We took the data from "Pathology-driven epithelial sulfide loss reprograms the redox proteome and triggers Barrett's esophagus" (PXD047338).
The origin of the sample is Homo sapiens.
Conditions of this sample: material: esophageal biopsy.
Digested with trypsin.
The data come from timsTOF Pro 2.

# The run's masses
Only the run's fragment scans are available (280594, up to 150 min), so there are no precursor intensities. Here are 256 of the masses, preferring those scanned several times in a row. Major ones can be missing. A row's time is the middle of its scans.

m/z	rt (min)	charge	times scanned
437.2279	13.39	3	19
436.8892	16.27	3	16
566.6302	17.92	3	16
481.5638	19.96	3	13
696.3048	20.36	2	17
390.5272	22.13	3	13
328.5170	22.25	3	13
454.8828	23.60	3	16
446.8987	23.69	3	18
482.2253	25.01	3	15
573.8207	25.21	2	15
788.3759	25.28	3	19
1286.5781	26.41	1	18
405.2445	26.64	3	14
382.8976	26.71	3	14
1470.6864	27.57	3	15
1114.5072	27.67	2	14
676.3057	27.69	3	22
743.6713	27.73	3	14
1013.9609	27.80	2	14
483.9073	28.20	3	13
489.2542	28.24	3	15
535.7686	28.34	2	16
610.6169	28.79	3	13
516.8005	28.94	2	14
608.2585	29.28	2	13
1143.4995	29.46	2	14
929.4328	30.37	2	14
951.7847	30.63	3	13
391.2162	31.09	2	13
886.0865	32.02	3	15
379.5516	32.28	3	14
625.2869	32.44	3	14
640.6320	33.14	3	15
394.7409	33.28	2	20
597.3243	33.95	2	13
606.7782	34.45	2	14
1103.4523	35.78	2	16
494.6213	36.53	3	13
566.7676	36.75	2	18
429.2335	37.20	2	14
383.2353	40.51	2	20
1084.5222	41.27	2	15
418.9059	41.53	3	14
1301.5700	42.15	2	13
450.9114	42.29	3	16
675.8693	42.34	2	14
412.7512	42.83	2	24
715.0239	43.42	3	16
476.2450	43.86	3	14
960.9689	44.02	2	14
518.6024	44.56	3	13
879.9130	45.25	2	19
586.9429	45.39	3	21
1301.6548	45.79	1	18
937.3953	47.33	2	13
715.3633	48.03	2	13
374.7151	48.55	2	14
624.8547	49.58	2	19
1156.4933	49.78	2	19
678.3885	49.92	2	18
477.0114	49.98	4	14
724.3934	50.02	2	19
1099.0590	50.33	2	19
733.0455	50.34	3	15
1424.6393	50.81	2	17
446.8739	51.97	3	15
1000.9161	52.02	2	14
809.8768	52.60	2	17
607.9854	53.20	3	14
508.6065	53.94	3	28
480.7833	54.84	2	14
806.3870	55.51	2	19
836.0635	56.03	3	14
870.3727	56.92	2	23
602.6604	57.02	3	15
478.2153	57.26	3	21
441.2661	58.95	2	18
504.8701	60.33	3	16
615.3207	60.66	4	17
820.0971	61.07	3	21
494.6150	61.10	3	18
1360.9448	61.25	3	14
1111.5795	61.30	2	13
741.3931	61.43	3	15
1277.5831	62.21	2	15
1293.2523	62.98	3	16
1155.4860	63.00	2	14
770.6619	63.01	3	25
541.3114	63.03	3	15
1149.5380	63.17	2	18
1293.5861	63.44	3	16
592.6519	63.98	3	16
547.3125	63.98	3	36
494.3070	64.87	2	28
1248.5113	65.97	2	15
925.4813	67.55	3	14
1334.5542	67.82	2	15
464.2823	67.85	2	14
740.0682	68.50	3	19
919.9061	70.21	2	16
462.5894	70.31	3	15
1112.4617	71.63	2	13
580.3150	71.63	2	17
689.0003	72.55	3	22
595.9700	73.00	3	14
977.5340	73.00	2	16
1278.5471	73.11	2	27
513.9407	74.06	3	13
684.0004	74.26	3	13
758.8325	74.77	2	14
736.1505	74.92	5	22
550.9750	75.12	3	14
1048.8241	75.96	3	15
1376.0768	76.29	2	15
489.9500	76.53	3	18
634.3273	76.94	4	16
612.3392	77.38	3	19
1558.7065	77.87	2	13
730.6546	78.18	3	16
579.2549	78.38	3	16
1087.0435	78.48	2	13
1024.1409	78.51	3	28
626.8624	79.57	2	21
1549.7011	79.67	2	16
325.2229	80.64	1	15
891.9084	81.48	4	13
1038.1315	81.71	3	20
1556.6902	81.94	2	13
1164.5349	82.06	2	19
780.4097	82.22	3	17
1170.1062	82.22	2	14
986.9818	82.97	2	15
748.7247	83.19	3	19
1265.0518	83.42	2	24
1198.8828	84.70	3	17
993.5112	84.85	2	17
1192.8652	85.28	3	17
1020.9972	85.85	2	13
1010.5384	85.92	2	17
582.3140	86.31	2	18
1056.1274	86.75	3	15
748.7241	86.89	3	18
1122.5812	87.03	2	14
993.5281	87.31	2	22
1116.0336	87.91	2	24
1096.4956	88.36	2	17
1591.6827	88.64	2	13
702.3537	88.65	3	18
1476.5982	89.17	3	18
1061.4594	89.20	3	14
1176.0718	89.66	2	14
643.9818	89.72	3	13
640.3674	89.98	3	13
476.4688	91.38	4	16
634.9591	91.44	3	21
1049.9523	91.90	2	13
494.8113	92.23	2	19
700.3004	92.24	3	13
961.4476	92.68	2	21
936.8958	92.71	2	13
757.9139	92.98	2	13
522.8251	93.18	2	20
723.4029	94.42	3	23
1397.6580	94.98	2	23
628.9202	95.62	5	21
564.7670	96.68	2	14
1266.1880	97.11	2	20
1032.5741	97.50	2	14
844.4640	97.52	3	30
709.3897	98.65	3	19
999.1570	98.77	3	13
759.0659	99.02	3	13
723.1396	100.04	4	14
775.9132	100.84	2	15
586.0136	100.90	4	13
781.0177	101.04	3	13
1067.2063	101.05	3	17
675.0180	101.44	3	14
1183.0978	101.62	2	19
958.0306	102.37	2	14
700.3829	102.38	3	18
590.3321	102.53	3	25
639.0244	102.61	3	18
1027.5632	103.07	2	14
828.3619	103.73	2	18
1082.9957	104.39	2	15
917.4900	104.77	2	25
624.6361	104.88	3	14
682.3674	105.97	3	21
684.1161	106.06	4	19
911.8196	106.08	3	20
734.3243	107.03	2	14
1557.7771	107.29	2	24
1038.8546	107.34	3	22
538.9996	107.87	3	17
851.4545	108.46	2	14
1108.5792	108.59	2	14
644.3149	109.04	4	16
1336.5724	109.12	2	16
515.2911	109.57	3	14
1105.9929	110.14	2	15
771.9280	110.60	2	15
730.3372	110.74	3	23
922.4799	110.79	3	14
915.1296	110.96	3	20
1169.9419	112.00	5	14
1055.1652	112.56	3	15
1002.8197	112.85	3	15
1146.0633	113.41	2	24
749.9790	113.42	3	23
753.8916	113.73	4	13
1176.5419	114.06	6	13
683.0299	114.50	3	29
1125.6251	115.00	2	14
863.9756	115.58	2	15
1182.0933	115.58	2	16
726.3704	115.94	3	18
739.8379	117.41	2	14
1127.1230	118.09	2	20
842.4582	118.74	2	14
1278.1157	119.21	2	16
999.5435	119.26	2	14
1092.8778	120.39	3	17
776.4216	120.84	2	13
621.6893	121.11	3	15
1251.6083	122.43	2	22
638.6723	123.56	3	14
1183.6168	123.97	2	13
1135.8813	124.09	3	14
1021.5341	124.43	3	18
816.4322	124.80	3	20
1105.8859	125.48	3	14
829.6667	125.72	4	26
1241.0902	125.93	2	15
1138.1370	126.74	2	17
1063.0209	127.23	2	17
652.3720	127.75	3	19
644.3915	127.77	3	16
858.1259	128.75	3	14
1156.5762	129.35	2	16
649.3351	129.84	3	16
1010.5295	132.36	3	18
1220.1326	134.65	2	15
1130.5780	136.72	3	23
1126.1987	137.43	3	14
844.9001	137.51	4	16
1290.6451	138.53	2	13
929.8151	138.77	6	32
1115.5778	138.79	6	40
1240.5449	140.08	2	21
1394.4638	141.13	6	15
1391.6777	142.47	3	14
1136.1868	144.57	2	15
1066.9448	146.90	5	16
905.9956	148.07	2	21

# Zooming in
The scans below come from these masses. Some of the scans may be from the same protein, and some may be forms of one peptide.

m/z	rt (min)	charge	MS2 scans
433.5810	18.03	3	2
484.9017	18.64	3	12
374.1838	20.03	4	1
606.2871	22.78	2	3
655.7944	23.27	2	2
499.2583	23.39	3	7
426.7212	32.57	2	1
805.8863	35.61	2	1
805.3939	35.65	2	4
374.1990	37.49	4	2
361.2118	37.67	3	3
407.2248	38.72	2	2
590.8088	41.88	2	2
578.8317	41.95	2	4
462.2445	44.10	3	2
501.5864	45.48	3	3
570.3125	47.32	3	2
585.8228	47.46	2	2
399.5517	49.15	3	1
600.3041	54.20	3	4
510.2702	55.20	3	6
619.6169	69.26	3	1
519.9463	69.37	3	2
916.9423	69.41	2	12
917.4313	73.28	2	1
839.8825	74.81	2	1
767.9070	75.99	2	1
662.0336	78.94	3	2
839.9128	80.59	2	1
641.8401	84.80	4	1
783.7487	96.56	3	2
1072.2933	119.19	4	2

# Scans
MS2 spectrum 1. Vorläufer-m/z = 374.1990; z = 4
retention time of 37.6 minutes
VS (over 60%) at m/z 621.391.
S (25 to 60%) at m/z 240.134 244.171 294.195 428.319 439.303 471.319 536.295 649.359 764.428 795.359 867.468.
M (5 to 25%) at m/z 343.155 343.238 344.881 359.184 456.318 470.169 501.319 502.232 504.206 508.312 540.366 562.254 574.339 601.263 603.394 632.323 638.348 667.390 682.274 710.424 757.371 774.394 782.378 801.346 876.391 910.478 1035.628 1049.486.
Candidate peptides:
- FKM[+15.9949]PEM[+15.9949]NIKVPK | tentative, 60%
From: Neuroblast differentiation-associated protein AHNAK (AHNAK, Q09666), if the peptide is right
Assignments:
y(3) 343.238
y(9)^2 536.295

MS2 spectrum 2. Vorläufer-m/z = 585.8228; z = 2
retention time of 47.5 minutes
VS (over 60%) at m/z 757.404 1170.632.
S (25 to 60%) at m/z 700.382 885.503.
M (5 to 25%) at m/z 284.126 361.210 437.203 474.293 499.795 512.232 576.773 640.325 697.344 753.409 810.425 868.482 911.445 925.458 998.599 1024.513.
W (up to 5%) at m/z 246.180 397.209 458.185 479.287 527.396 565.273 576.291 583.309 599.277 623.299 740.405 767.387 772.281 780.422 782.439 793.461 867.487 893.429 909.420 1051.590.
Candidate peptides:
- GDLKGPEIDVK | confident, 99%
From: Neuroblast differentiation-associated protein AHNAK (AHNAK, Q09666)
Assignments:
y(2) 246.180
y(3) 361.210
b(4)-NH3 397.209
y(4) 474.293
y(9)^2 499.795
b(7) 697.344
y(6) 700.382
y(7) 757.404
a(8) 782.439
b(8) 810.425
y(8)-H2O 867.487
y(8)-NH3 868.482
y(8) 885.503
b(9) 925.458
y(9) 998.599
b(10) 1024.513
precursor 1170.632

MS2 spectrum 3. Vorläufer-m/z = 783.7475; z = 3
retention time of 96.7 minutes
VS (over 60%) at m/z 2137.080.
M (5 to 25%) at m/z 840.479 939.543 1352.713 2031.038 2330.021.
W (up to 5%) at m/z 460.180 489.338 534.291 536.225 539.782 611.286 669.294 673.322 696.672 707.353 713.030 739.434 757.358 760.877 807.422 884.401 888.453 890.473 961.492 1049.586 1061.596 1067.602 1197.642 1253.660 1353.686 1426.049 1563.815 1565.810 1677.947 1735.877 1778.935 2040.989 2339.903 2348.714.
Candidate peptides:
- LVPNM[+15.9949]TPEVVGEQVTSYLTKK | fairly confident, 90%
From: Cytosolic non-specific dipeptidase (CNDP2, Q96KP4)
Assignments:
internal PNM[+15.9949]T 460.180
y(4) 489.338
y(19)^3 713.030
y(6) 739.434
y(7) 840.479
y(8) 939.543
y(9)-H2O 1049.586
y(9) 1067.602
y(11) 1253.660
y(12) 1352.713
y(14)-NH3 1563.815
y(16) 1778.935
y(19) 2137.080

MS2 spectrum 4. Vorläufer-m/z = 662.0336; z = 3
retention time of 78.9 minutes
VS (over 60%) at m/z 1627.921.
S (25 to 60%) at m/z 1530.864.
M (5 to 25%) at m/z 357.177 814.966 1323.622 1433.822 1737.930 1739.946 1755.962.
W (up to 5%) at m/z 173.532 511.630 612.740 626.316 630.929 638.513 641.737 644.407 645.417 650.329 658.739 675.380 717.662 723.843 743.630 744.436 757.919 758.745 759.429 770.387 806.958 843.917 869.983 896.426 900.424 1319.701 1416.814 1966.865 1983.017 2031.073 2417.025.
Candidate peptides:
- VEQPPPPRNPLDGSVLLR | fairly confident, 90%
From: Nectin-4 (NECTIN4, Q96NY8)
Assignments:
b(3) 357.177
y(6) 644.407
y(7) 759.429
y(16)-NH3^2 869.983
y(13)-NH3 1416.814
y(13) 1433.822
y(14) 1530.864
y(15) 1627.921
y(16) 1755.962

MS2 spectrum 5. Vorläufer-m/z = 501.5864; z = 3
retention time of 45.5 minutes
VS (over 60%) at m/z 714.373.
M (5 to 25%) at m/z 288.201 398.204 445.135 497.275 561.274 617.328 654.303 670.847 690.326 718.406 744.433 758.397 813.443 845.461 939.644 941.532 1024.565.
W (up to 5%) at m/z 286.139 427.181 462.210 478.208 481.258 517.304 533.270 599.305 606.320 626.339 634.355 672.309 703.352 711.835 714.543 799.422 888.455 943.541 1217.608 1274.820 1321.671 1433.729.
Candidate peptides:
- VEGEM[+15.9949]KVPDVDIR | confident, 99%
From: Neuroblast differentiation-associated protein AHNAK (AHNAK, Q09666)
Assignments:
b(3) 286.139
y(2) 288.201
internal PDVD 427.181
y(5)-H2O 599.305
y(5) 617.328
b(6)-H2O 672.309
y(6) 714.373
y(7) 813.443
y(8) 941.532
y(10) 1217.608

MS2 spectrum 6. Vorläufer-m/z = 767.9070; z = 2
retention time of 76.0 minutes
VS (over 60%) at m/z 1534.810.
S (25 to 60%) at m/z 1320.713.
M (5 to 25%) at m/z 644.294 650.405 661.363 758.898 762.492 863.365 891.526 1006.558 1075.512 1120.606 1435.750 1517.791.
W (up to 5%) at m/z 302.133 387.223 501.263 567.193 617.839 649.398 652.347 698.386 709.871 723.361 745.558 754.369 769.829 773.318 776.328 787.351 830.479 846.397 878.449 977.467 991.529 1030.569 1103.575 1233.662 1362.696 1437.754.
Candidate peptides: unidentified

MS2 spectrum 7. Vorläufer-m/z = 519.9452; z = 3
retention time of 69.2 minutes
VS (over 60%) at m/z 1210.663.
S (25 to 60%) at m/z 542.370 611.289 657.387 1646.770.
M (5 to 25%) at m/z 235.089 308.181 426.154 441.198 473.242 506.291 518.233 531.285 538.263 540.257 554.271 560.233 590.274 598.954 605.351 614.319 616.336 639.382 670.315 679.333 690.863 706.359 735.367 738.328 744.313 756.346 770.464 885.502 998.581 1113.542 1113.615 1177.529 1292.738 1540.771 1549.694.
Candidate peptides: unidentified

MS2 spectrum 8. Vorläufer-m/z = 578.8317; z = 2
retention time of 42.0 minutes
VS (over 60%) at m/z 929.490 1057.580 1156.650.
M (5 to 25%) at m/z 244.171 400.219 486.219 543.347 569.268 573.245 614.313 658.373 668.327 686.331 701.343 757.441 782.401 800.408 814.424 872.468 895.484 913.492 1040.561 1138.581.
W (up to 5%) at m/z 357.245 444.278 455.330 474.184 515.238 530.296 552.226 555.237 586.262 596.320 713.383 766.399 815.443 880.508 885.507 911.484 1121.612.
Candidate peptides:
- VKGDVDVSLPK | confident, 99%
From: Neuroblast differentiation-associated protein AHNAK (AHNAK, Q09666)
Assignments:
y(3) 357.245
b(4) 400.219
y(4) 444.278
y(5) 543.347
b(6) 614.313
y(6) 658.373
b(7) 713.383
y(7) 757.441
b(8)-H2O 782.401
b(8) 800.408
y(8) 872.468
b(9)-H2O 895.484
y(9)-H2O 911.484
b(9) 913.492
y(9) 929.490
y(10)-NH3 1040.561
y(10) 1057.580
precursor 1156.650

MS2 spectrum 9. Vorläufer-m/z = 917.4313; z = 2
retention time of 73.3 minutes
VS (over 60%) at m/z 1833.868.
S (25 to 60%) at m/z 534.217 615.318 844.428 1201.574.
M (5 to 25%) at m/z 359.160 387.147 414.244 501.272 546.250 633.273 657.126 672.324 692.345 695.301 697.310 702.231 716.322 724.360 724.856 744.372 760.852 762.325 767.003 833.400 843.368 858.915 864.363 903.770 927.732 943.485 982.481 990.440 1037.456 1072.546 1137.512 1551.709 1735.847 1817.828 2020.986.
Candidate peptides:
- DDGVFVQ[+0.9840]EVTQNSPAAR | confident, 99%
From: Neuroblast differentiation-associated protein AHNAK (AHNAK, Q09666)
Assignments:
b(4) 387.147
y(4) 414.244
y(5) 501.272
b(5) 534.217
y(6) 615.318
y(13)^2 724.360
y(13)^2 13C 724.856
b(7) 762.325
y(8) 844.428
y(9) 943.485
b(9) 990.440
y(10) 1072.546
y(11) 1201.574

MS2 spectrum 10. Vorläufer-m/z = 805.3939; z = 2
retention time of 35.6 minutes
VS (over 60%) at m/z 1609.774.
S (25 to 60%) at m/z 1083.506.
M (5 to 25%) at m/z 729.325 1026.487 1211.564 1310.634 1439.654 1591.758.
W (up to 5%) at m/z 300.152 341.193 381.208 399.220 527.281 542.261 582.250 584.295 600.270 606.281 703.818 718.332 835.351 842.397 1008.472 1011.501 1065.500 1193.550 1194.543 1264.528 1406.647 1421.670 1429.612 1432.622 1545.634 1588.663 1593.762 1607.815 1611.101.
Candidate peptides:
- AVEVQGPSLESGDHGK | confident, 99%
From: Neuroblast differentiation-associated protein AHNAK (AHNAK, Q09666)
Assignments:
b(3) 300.152
y(3) 341.193
b(4)-H2O 381.208
b(4) 399.220
b(5) 527.281
y(11)^2 542.261
b(6) 584.295
y(6) 600.270
y(12)^2 606.281
b(14)^2 703.818
y(7) 729.325
y(8) 842.397
y(10)-H2O 1008.472
y(10) 1026.487
y(11)-H2O 1065.500
y(11) 1083.506
y(12)-H2O 1193.550
y(12)-NH3 1194.543
y(12) 1211.564
y(13) 1310.634
b(14) 1406.647
y(14)-H2O 1421.670
y(14) 1439.654
precursor 1609.774

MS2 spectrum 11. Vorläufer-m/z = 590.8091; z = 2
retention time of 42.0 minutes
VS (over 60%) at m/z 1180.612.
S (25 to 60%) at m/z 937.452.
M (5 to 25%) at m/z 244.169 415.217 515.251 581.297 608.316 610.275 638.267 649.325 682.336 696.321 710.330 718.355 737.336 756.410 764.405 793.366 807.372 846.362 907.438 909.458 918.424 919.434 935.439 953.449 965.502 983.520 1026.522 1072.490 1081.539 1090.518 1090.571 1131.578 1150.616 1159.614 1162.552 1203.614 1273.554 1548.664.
Relative to scan 8, the neutral mass is about 23.95 Da heavier. Shifted by that mass: that scan's b(6) to 638.267, b(7) to 737.336, b(9) to 937.452, y(6) to 682.336, y(9) to 953.449.
Candidate peptides:
- VKGDVDVSLPK and an aluminium ion in place of three protons (+23.958 Da), position not fixed by the fragments | fairly confident, 90%
From: Neuroblast differentiation-associated protein AHNAK (AHNAK, Q09666)
Assignments:
y(2) 244.169
a(6) 610.275
b(6) 638.267
y(6) 682.336
b(7) 737.336
a(9) 909.458
b(9)-H2O 919.434
y(9)-H2O 935.439
b(9) 937.452
y(9) 953.449
y(10) 1081.539
precursor 1180.612

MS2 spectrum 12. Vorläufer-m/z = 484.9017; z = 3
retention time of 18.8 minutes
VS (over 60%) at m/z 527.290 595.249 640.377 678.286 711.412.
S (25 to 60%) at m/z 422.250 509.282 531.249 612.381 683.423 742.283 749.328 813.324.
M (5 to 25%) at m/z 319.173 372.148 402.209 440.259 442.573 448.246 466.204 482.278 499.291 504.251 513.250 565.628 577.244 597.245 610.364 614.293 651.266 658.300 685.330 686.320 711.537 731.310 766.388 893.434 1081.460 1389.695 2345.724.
Candidate peptides:
- RPVSSIAM[+15.9949]EM[+15.9949]SGR | confident, 99%
From: Mucin-21 (MUC21, Q5SSG8)
Assignments:
y(3) 319.173
y(4)-CH4SO 402.209
b(4)-H2O 422.250
b(4) 440.259
y(4) 466.204
b(5)-H2O 509.282
b(5) 527.290
y(5)-CH4SO 531.249
y(5)-H2O 577.244
y(5) 595.249
a(6) 612.381
b(6) 640.377
y(6)-CH4SO 678.286
b(7) 711.412
y(6) 742.283
y(7) 813.324

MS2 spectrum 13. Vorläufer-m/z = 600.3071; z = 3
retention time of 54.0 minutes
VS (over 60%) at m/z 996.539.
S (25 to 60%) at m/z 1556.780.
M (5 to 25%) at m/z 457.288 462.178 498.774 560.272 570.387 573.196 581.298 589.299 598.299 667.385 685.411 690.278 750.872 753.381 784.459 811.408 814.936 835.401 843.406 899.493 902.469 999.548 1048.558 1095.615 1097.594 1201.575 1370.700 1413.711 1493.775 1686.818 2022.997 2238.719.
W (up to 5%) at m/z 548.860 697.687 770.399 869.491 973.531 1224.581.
Candidate peptides:
- IEGEM[+15.9949]QVPDVDIRGPK | confident, 99%
From: Neuroblast differentiation-associated protein AHNAK (AHNAK, Q09666)
Assignments:
y(4) 457.288
y(9)^2 498.774
y(6)-H2O 667.385
y(6) 685.411
y(7) 784.459
y(15)-CH4SO^2 811.408
y(15)^2 843.406
y(8) 899.493
y(9) 996.539
y(10) 1095.615
y(12) 1370.700
y(14) 1556.780

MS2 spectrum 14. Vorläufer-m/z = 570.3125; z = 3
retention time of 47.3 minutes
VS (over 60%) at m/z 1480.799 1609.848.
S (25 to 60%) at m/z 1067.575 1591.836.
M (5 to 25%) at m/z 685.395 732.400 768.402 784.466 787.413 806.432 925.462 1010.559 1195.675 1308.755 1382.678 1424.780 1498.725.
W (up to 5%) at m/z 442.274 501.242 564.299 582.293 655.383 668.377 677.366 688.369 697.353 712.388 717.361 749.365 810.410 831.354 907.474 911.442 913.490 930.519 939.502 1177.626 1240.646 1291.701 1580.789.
Candidate peptides:
- VEGDLKGPEVDIK[+27.9949]GPK | tentative, 45%
- VEGDLKGPEVDLK[+27.9949]GPK | tentative, 45%
The I/L forms fit the peaks equally well.
From: Neuroblast differentiation-associated protein AHNAK (AHNAK, Q09666)
Assignments, assuming the first:
precursor-H2O^3 564.299
y(6) 685.395
y(13)^2 712.388
y(14)-NH3^2 732.400
y(7) 784.466
y(8) 913.490
b(9) 925.462
y(9) 1010.559
y(10) 1067.575
y(11) 1195.675
y(12)-NH3 1291.701
y(12) 1308.755
y(14) 1480.799
y(15)-H2O 1591.836
y(15) 1609.848

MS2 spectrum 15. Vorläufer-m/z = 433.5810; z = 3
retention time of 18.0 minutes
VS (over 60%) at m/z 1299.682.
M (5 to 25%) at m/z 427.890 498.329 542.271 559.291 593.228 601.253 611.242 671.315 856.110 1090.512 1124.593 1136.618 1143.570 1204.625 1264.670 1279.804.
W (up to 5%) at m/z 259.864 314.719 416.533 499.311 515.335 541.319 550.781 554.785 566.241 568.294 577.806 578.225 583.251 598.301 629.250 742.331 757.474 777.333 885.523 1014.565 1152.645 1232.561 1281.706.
Candidate peptides:
- QREQEIALRR | confident, 99%
From: GRB10-interacting GYF protein 2 (GIGYF2, Q6Y7W6)
Assignments:
y(5)^2 314.719
y(4) 515.335
b(4) 542.271
b(5) 671.315
y(6) 757.474
y(7) 885.523
y(8) 1014.565
y(9)-H2O 1152.645

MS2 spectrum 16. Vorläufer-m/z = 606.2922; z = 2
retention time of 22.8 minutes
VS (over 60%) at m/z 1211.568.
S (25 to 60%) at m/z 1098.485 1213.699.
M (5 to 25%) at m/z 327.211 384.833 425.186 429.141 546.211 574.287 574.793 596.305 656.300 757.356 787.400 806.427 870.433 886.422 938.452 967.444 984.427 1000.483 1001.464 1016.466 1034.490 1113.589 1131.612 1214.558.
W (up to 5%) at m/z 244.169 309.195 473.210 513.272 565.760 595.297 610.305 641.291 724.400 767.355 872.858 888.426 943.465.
Candidate peptides:
- LPDM[+15.9949]SVKT[+79.9663]PK | fairly confident, 95%
From: Neuroblast differentiation-associated protein AHNAK (AHNAK, Q09666)
Assignments:
y(2) 244.169
y(3)-H3PO4 327.211
y(3) 425.186
b(4) 473.210
b(6)-H2O 641.291
b(7) 787.400
b(8)-H3PO4 870.433
y(7) 886.422
y(8)-NH3 984.427
y(8) 1001.464
y(9) 1098.485

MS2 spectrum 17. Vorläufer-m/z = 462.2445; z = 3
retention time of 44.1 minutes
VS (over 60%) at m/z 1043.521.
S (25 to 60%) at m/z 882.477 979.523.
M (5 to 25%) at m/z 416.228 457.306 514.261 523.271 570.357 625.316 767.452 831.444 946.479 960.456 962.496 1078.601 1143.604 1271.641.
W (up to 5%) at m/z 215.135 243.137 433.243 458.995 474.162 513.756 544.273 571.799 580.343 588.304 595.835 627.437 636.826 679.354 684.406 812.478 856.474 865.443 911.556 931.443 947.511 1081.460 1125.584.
Candidate peptides:
- LEVPDM[+15.9949]NIRGPK | confident, 99%
From: Neuroblast differentiation-associated protein AHNAK (AHNAK, Q09666)
Assignments:
a(2) 215.135
b(2) 243.137
y(7)^2 416.228
internal PDM[+15.9949]N 474.162
y(9)-NH3^2 513.756
y(10)^2 571.799
y(6) 684.406
y(7)-CH4SO 767.452
y(7) 831.444
y(8)-CH4SO 882.477
y(8) 946.479
y(9)-CH4SO 979.523
y(9) 1043.521
y(10)-CH4SO 1078.601
y(10)-NH3 1125.584
y(11) 1271.641

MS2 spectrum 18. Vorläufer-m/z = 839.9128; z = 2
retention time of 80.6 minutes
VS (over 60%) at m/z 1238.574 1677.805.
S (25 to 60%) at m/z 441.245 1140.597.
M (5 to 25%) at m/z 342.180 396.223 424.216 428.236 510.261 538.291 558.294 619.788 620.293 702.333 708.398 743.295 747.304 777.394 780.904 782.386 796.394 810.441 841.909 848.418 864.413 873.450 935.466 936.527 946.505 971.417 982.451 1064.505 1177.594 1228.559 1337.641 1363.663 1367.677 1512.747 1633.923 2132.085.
Candidate peptides:
- GGVQVPAVDISS[+79.9663]SLGGR | doubtful, 35%
- GGVQVPAVDISSS[+79.9663]LGGR | doubtful, 35%
- GGVQVPAVDIS[+79.9663]SSLGGR | doubtful, 15%
Same sequence; the site is what is uncertain.
From: Neuroblast differentiation-associated protein AHNAK (AHNAK, Q09666)
Assignments, assuming the first:
b(4) 342.180
internal QVPA 396.223
b(5)-NH3 424.216
b(5) 441.245
b(6) 538.291
y(6)-H3PO4 558.294
y(12)^2 619.788
b(8) 708.398
y(7) 743.295
y(9)-H3PO4 873.450
b(10) 936.527
y(9) 971.417
y(12)-H3PO4 1140.597
y(12) 1238.574
y(13) 1337.641

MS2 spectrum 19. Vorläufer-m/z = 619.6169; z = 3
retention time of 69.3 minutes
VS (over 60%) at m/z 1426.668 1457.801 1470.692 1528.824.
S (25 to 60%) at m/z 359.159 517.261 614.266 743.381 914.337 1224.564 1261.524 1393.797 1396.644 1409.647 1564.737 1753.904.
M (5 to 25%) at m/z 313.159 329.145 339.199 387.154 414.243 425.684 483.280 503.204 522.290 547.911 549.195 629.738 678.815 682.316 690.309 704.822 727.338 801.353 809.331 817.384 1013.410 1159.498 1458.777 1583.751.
Candidate peptides:
- DDGVFVQEVTQNSPAAR and an aluminium ion in place of three protons (+23.958 Da), position not fixed by the fragments | tentative, 40%
From: Neuroblast differentiation-associated protein AHNAK (AHNAK, Q09666), if the peptide is right
Assignments:
a(4) 359.159
b(4) 387.154
y(4) 414.243
y(13)-NH3^2 727.338
y(7) 743.381
b(8) 914.337
b(9) 1013.410
y(11) 1224.564
y(13) 1470.692

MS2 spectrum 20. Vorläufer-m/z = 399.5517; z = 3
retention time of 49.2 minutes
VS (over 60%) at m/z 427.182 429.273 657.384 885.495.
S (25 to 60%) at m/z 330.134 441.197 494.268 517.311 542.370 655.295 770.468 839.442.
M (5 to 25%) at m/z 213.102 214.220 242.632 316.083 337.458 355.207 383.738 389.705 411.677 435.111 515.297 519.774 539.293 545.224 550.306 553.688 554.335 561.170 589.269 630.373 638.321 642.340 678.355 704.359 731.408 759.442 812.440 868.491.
Candidate peptides:
- PDVDLDLKGPK | fairly confident, 95%
From: Neuroblast differentiation-associated protein AHNAK (AHNAK, Q09666)
Assignments:
b(4) 427.182
y(5) 542.370
y(10)^2 550.306
b(6) 655.295
y(6) 657.384
y(7) 770.468
y(8)-NH3 868.491
y(8) 885.495

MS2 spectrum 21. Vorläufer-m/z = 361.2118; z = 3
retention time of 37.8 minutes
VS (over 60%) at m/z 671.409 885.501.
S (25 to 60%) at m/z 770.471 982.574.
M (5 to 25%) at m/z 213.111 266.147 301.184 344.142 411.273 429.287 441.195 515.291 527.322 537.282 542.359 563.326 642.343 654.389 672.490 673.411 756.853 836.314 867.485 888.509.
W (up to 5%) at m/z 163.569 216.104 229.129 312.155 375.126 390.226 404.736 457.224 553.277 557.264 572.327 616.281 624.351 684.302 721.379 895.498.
Candidate peptides:
- VPDVEIKGPK | confident, 99%
From: Neuroblast differentiation-associated protein AHNAK (AHNAK, Q09666)
Assignments:
y(3) 301.184
b(3) 312.155
internal DVE 344.142
y(4)-H2O 411.273
y(4) 429.287
internal PDVE 441.195
y(5) 542.359
y(6)-NH3 654.389
y(6) 671.409
y(7) 770.471
y(8)-H2O 867.485
y(8) 885.501
y(9) 982.574

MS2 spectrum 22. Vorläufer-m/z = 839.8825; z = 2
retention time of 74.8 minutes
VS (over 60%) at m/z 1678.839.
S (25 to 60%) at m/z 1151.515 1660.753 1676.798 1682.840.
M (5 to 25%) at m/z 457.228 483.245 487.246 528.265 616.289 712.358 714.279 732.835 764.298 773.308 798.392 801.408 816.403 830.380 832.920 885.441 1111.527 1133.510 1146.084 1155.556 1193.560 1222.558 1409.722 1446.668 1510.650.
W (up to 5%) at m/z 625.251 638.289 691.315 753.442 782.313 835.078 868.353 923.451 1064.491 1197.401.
Candidate peptides:
- VDIEAPDVSLEGPEGK and an aluminium ion in place of three protons (+23.958 Da), position not fixed by the fragments | tentative, 40%
From: Neuroblast differentiation-associated protein AHNAK (AHNAK, Q09666), if the peptide is right
Assignments:
b(4) 457.228
y(5) 487.246
b(5) 528.265
y(6) 616.289
y(7)-NH3 712.358
y(14)^2 732.835
b(7) 764.298
y(8)-H2O 798.392
y(8) 816.403
y(11)-H2O 1133.510
y(11) 1151.515
y(12) 1222.558
y(14)-H2O 1446.668

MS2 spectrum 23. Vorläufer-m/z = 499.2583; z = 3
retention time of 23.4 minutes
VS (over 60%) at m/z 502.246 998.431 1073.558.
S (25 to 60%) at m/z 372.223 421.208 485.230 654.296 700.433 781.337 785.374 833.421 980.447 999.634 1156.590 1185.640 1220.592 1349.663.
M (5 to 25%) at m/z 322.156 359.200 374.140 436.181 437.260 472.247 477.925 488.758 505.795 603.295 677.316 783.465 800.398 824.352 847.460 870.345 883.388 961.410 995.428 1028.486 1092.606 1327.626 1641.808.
Candidate peptides:
- FKM[+15.9949]PEM[+15.9949]SIKPQK | confident, 99%
From: Neuroblast differentiation-associated protein AHNAK (AHNAK, Q09666)
Assignments:
y(3) 372.223
precursor-CH4SO^3 477.925
y(8)^2 488.758
b(4)-H2O 502.246
y(6) 700.433
y(7)-CH4SO 783.465
y(7) 847.460
y(9) 1073.558
y(10)-CH4SO 1156.590
y(10) 1220.592
b(11) 1349.663

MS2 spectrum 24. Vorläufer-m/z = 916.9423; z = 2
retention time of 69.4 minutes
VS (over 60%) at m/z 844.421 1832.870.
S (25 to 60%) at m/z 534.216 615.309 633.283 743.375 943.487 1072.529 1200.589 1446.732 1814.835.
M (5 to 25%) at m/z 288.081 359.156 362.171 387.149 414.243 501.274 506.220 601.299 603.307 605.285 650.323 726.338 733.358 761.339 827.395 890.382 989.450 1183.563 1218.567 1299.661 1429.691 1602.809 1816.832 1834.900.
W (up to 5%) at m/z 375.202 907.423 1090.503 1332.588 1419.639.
Compared with scan 9, this peptide measures about 0.98 Da lighter. The peaks in common include that scan's b(4), b(5), y(4), y(5), y(6), y(8), y(9) and y(10). Shifted by that mass: that scan's b(7) to 761.339, b(9) to 989.450, y(11) to 1200.589.
Candidate peptides:
- DDGVFVQEVTQNSPAAR | confident, 99%
From: Neuroblast differentiation-associated protein AHNAK (AHNAK, Q09666)
Assignments:
b(3) 288.081
a(4) 359.156
internal FVQ 375.202
b(4) 387.149
y(4) 414.243
y(5) 501.274
a(5) 506.220
b(5) 534.216
a(6) 605.285
y(6) 615.309
b(6) 633.283
y(7) 743.375
b(7) 761.339
y(8)-NH3 827.395
y(8) 844.421
b(8) 890.382
y(9) 943.487
b(9) 989.450
y(10) 1072.529
b(10) 1090.503
y(11)-NH3 1183.563
y(11) 1200.589
b(11) 1218.567
y(12) 1299.661
b(12) 1332.588
b(13) 1419.639
y(13)-NH3 1429.691
y(13) 1446.732
y(15) 1602.809
precursor 1832.870

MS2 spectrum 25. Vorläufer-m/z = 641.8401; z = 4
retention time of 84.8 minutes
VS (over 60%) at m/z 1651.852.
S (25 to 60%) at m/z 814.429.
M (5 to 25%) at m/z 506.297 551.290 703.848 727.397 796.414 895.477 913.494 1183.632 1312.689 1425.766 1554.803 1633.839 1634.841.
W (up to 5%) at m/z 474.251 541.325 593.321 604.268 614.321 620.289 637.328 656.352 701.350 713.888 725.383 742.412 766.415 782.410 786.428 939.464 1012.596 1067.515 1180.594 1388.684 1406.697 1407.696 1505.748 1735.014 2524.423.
Candidate peptides:
- LKGEIDASVPELEGDLRGPQVDVK | fairly confident, 90%
From: Neuroblast differentiation-associated protein AHNAK (AHNAK, Q09666)
Assignments:
y(9)^2 506.297
b(5) 541.325
y(15)^3 551.290
precursor-H2O^4 637.328
b(6) 656.352
y(7)-NH3 725.383
b(7) 727.397
y(7) 742.412
a(8) 786.428
b(8)-H2O 796.414
b(8) 814.429
b(9)-H2O 895.477
b(9) 913.494
y(11) 1183.632
y(12) 1312.689
y(13) 1425.766
y(14) 1554.803
y(15)-H2O 1633.839
y(15)-NH3 1634.841
y(15) 1651.852

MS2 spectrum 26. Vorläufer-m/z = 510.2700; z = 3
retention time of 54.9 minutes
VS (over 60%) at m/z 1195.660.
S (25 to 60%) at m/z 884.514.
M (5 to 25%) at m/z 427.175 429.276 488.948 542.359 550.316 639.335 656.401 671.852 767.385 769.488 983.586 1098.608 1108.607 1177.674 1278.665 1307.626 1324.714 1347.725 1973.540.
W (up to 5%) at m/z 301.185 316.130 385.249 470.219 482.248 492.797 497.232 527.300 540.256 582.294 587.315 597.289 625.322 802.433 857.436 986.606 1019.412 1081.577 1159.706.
Candidate peptides:
- VSM[+15.9949]PDVDLNLKGPK | confident, 99%
From: Neuroblast differentiation-associated protein AHNAK (AHNAK, Q09666)
Assignments:
y(3) 301.185
b(3)-H2O 316.130
y(7)^2 385.249
y(4) 429.276
y(5) 542.359
y(6) 656.401
y(12)^2 671.852
y(7) 769.488
y(8) 884.514
y(9) 983.586
y(10)-NH3 1081.577
y(10) 1098.608
y(11) 1195.660

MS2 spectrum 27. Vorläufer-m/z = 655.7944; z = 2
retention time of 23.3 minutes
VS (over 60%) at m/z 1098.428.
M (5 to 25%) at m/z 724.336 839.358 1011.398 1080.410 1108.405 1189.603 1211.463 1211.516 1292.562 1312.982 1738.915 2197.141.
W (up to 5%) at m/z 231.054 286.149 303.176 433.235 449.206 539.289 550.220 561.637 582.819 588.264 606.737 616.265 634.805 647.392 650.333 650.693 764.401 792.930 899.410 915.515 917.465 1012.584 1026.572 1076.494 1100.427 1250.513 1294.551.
Candidate peptides:
- VLSGDDEEYQR | confident, 99%
From: Neuroblast differentiation-associated protein AHNAK (AHNAK, Q09666)
Assignments:
y(2)-NH3 286.149
y(2) 303.176
y(3)-NH3 449.206
y(5) 724.336
y(6) 839.358
y(8) 1011.398
y(9)-H2O 1080.410
y(9) 1098.428
y(10) 1211.516

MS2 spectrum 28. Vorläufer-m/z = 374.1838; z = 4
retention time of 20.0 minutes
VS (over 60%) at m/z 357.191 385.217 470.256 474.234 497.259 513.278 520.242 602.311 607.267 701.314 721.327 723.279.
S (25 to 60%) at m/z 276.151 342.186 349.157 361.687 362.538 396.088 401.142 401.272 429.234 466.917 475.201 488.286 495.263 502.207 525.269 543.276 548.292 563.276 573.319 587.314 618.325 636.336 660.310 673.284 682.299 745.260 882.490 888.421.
Candidate peptides:
- FKM[+15.9949]PSM[+15.9949]NIQTHK | tentative, 60%
From: Neuroblast differentiation-associated protein AHNAK (AHNAK, Q09666), if the peptide is right
Assignments:
y(3) 385.217
y(4)-H2O 495.263
y(4) 513.278

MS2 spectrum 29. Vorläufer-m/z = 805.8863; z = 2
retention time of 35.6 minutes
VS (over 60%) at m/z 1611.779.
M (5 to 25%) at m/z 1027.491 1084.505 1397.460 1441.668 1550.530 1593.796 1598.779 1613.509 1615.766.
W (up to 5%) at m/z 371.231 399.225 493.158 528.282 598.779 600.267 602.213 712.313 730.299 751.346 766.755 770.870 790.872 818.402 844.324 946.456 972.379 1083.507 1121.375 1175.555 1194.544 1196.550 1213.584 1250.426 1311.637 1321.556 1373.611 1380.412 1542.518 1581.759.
Candidate peptides: no confident match

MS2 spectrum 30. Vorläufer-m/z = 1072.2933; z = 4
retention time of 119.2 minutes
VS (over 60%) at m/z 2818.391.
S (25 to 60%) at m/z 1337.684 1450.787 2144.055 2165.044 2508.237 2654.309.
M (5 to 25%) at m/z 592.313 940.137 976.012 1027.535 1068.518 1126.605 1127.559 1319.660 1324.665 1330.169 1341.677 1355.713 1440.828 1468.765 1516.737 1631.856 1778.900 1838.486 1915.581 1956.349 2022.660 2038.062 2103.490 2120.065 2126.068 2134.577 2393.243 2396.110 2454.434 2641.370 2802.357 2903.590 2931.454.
Candidate peptides:
- TGVVKEGDQIVGATIYFDNLQSGEVTQLLNTM[+15.9949]GHHTVGLK | fairly confident, 90%
From: Neuroblast differentiation-associated protein AHNAK (AHNAK, Q09666)
Assignments:
b(12)^2 592.313
y(25)^3 940.137
y(18)^2 976.012
b(10) 1027.535
b(11) 1126.605
y(24)-NH3^2 1319.660
b(14)-H2O 1337.684
b(14) 1355.713
b(15)-H2O 1450.787
y(27)^2 1516.737
b(16) 1631.856
b(17) 1778.900
y(19) 2038.062
b(23) 2393.243
y(23) 2508.237
y(25) 2818.391
y(26) 2931.454

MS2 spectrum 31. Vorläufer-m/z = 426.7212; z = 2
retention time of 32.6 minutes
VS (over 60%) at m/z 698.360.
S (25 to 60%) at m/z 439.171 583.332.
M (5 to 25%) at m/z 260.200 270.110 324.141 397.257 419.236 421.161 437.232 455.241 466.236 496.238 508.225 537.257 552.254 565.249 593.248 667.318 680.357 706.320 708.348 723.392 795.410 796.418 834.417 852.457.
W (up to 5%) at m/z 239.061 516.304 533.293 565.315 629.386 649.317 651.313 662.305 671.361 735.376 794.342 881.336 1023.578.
Candidate peptides:
- GPDWHLK | confident, 99%
From: Neuroblast differentiation-associated protein AHNAK (AHNAK, Q09666)
Assignments:
y(2) 260.200
b(3) 270.110
y(3) 397.257
internal WHL 437.232
internal DWH 439.171
internal DWHL 552.254
a(5) 565.249
y(4) 583.332
b(5) 593.248
y(5)-H2O 680.357
y(5) 698.360
b(6) 706.320
y(6) 795.410

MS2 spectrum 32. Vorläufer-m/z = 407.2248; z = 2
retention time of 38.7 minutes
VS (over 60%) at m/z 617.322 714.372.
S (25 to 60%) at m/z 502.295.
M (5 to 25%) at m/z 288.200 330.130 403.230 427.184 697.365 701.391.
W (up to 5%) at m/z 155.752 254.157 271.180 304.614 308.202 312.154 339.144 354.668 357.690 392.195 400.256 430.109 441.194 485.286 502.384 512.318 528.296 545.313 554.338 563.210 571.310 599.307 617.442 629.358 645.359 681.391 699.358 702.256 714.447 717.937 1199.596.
Relative to scan 5, the neutral mass is about 689.30 Da lighter. The peaks in common include scan 5's y(2), y(5) and y(6).
Candidate peptides:
- VPDVDIR | confident, 99%
From: Neuroblast differentiation-associated protein AHNAK (AHNAK, Q09666)
Assignments:
y(2) 288.200
b(3) 312.154
internal DVD 330.130
y(6)^2 357.690
y(3) 403.230
y(4) 502.295
y(5)-H2O 599.307
y(5) 617.322
y(6) 714.372

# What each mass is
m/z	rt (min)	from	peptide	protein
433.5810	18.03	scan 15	QREQEIALRR	GIGYF2
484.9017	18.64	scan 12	RPVSSIAM[+15.9949]EM[+15.9949]SGR	MUC21
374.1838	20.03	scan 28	FKM[+15.9949]PSM[+15.9949]NIQTHK (uncertain)	AHNAK, if the peptide is right
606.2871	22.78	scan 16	LPDM[+15.9949]SVKT[+79.9663]PK	AHNAK
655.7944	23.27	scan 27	VLSGDDEEYQR	AHNAK
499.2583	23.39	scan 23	FKM[+15.9949]PEM[+15.9949]SIKPQK	AHNAK
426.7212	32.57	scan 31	GPDWHLK	AHNAK
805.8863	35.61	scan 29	unlabelled	-
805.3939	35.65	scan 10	AVEVQGPSLESGDHGK	AHNAK
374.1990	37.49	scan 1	FKM[+15.9949]PEM[+15.9949]NIKVPK (uncertain)	AHNAK, if the peptide is right
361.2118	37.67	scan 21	VPDVEIKGPK	AHNAK
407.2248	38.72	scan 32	VPDVDIR	AHNAK
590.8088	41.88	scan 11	VKGDVDVSLPK with an aluminium ion in place of three protons (+23.958 Da) (unlocalised)	AHNAK
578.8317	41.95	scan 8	VKGDVDVSLPK	AHNAK
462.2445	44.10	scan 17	LEVPDM[+15.9949]NIRGPK	AHNAK
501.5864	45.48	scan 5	VEGEM[+15.9949]KVPDVDIR	AHNAK
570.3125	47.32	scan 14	VEGDLKGPEVDIK[+27.9949]GPK (I or L uncertain)	AHNAK
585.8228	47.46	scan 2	GDLKGPEIDVK	AHNAK
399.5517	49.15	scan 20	PDVDLDLKGPK	AHNAK
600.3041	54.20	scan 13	IEGEM[+15.9949]QVPDVDIRGPK	AHNAK
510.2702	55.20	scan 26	VSM[+15.9949]PDVDLNLKGPK	AHNAK
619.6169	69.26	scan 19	DDGVFVQEVTQNSPAAR and an aluminium ion in place of three protons (+23.958 Da), position not fixed by the fragments (only a guess)	AHNAK, if the peptide is right
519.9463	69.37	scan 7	unlabelled	-
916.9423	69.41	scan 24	DDGVFVQEVTQNSPAAR	AHNAK
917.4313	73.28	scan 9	DDGVFVQ[+0.9840]EVTQNSPAAR	AHNAK
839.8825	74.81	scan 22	VDIEAPDVSLEGPEGK and an aluminium ion in place of three protons (+23.958 Da), position not fixed by the fragments (only a guess)	AHNAK, if the peptide is right
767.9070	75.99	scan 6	unlabelled	-
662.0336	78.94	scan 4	VEQPPPPRNPLDGSVLLR	NECTIN4
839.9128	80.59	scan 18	GGVQVPAVDISS[+79.9663]SLGGR (site uncertain)	AHNAK
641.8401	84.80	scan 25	LKGEIDASVPELEGDLRGPQVDVK	AHNAK
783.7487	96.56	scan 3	LVPNM[+15.9949]TPEVVGEQVTSYLTKK	CNDP2
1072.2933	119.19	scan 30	TGVVKEGDQIVGATIYFDNLQSGEVTQLLNTM[+15.9949]GHHTVGLK	AHNAK

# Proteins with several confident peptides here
- Scans 2, 5, 8, 9, 10, 11, 13, 14, 16, 17, 18, 20, 21, 23, 24, 25, 26, 27, 30, 31 and 32: 19 peptides of Neuroblast differentiation-associated protein AHNAK (AHNAK, Q09666). These scans cover residues 29-85, 113-123, 271-303, 687-696, 742-748, 1070-1080, 1092-1107, 1226-1235, 1439-1450, 1606-1616, 1781-1818, 2131-2141, 2209-2221, 2482-2493 and 2604-2619 of its 5890 residues. Scans 1, 19, 22 and 28 may belong here too.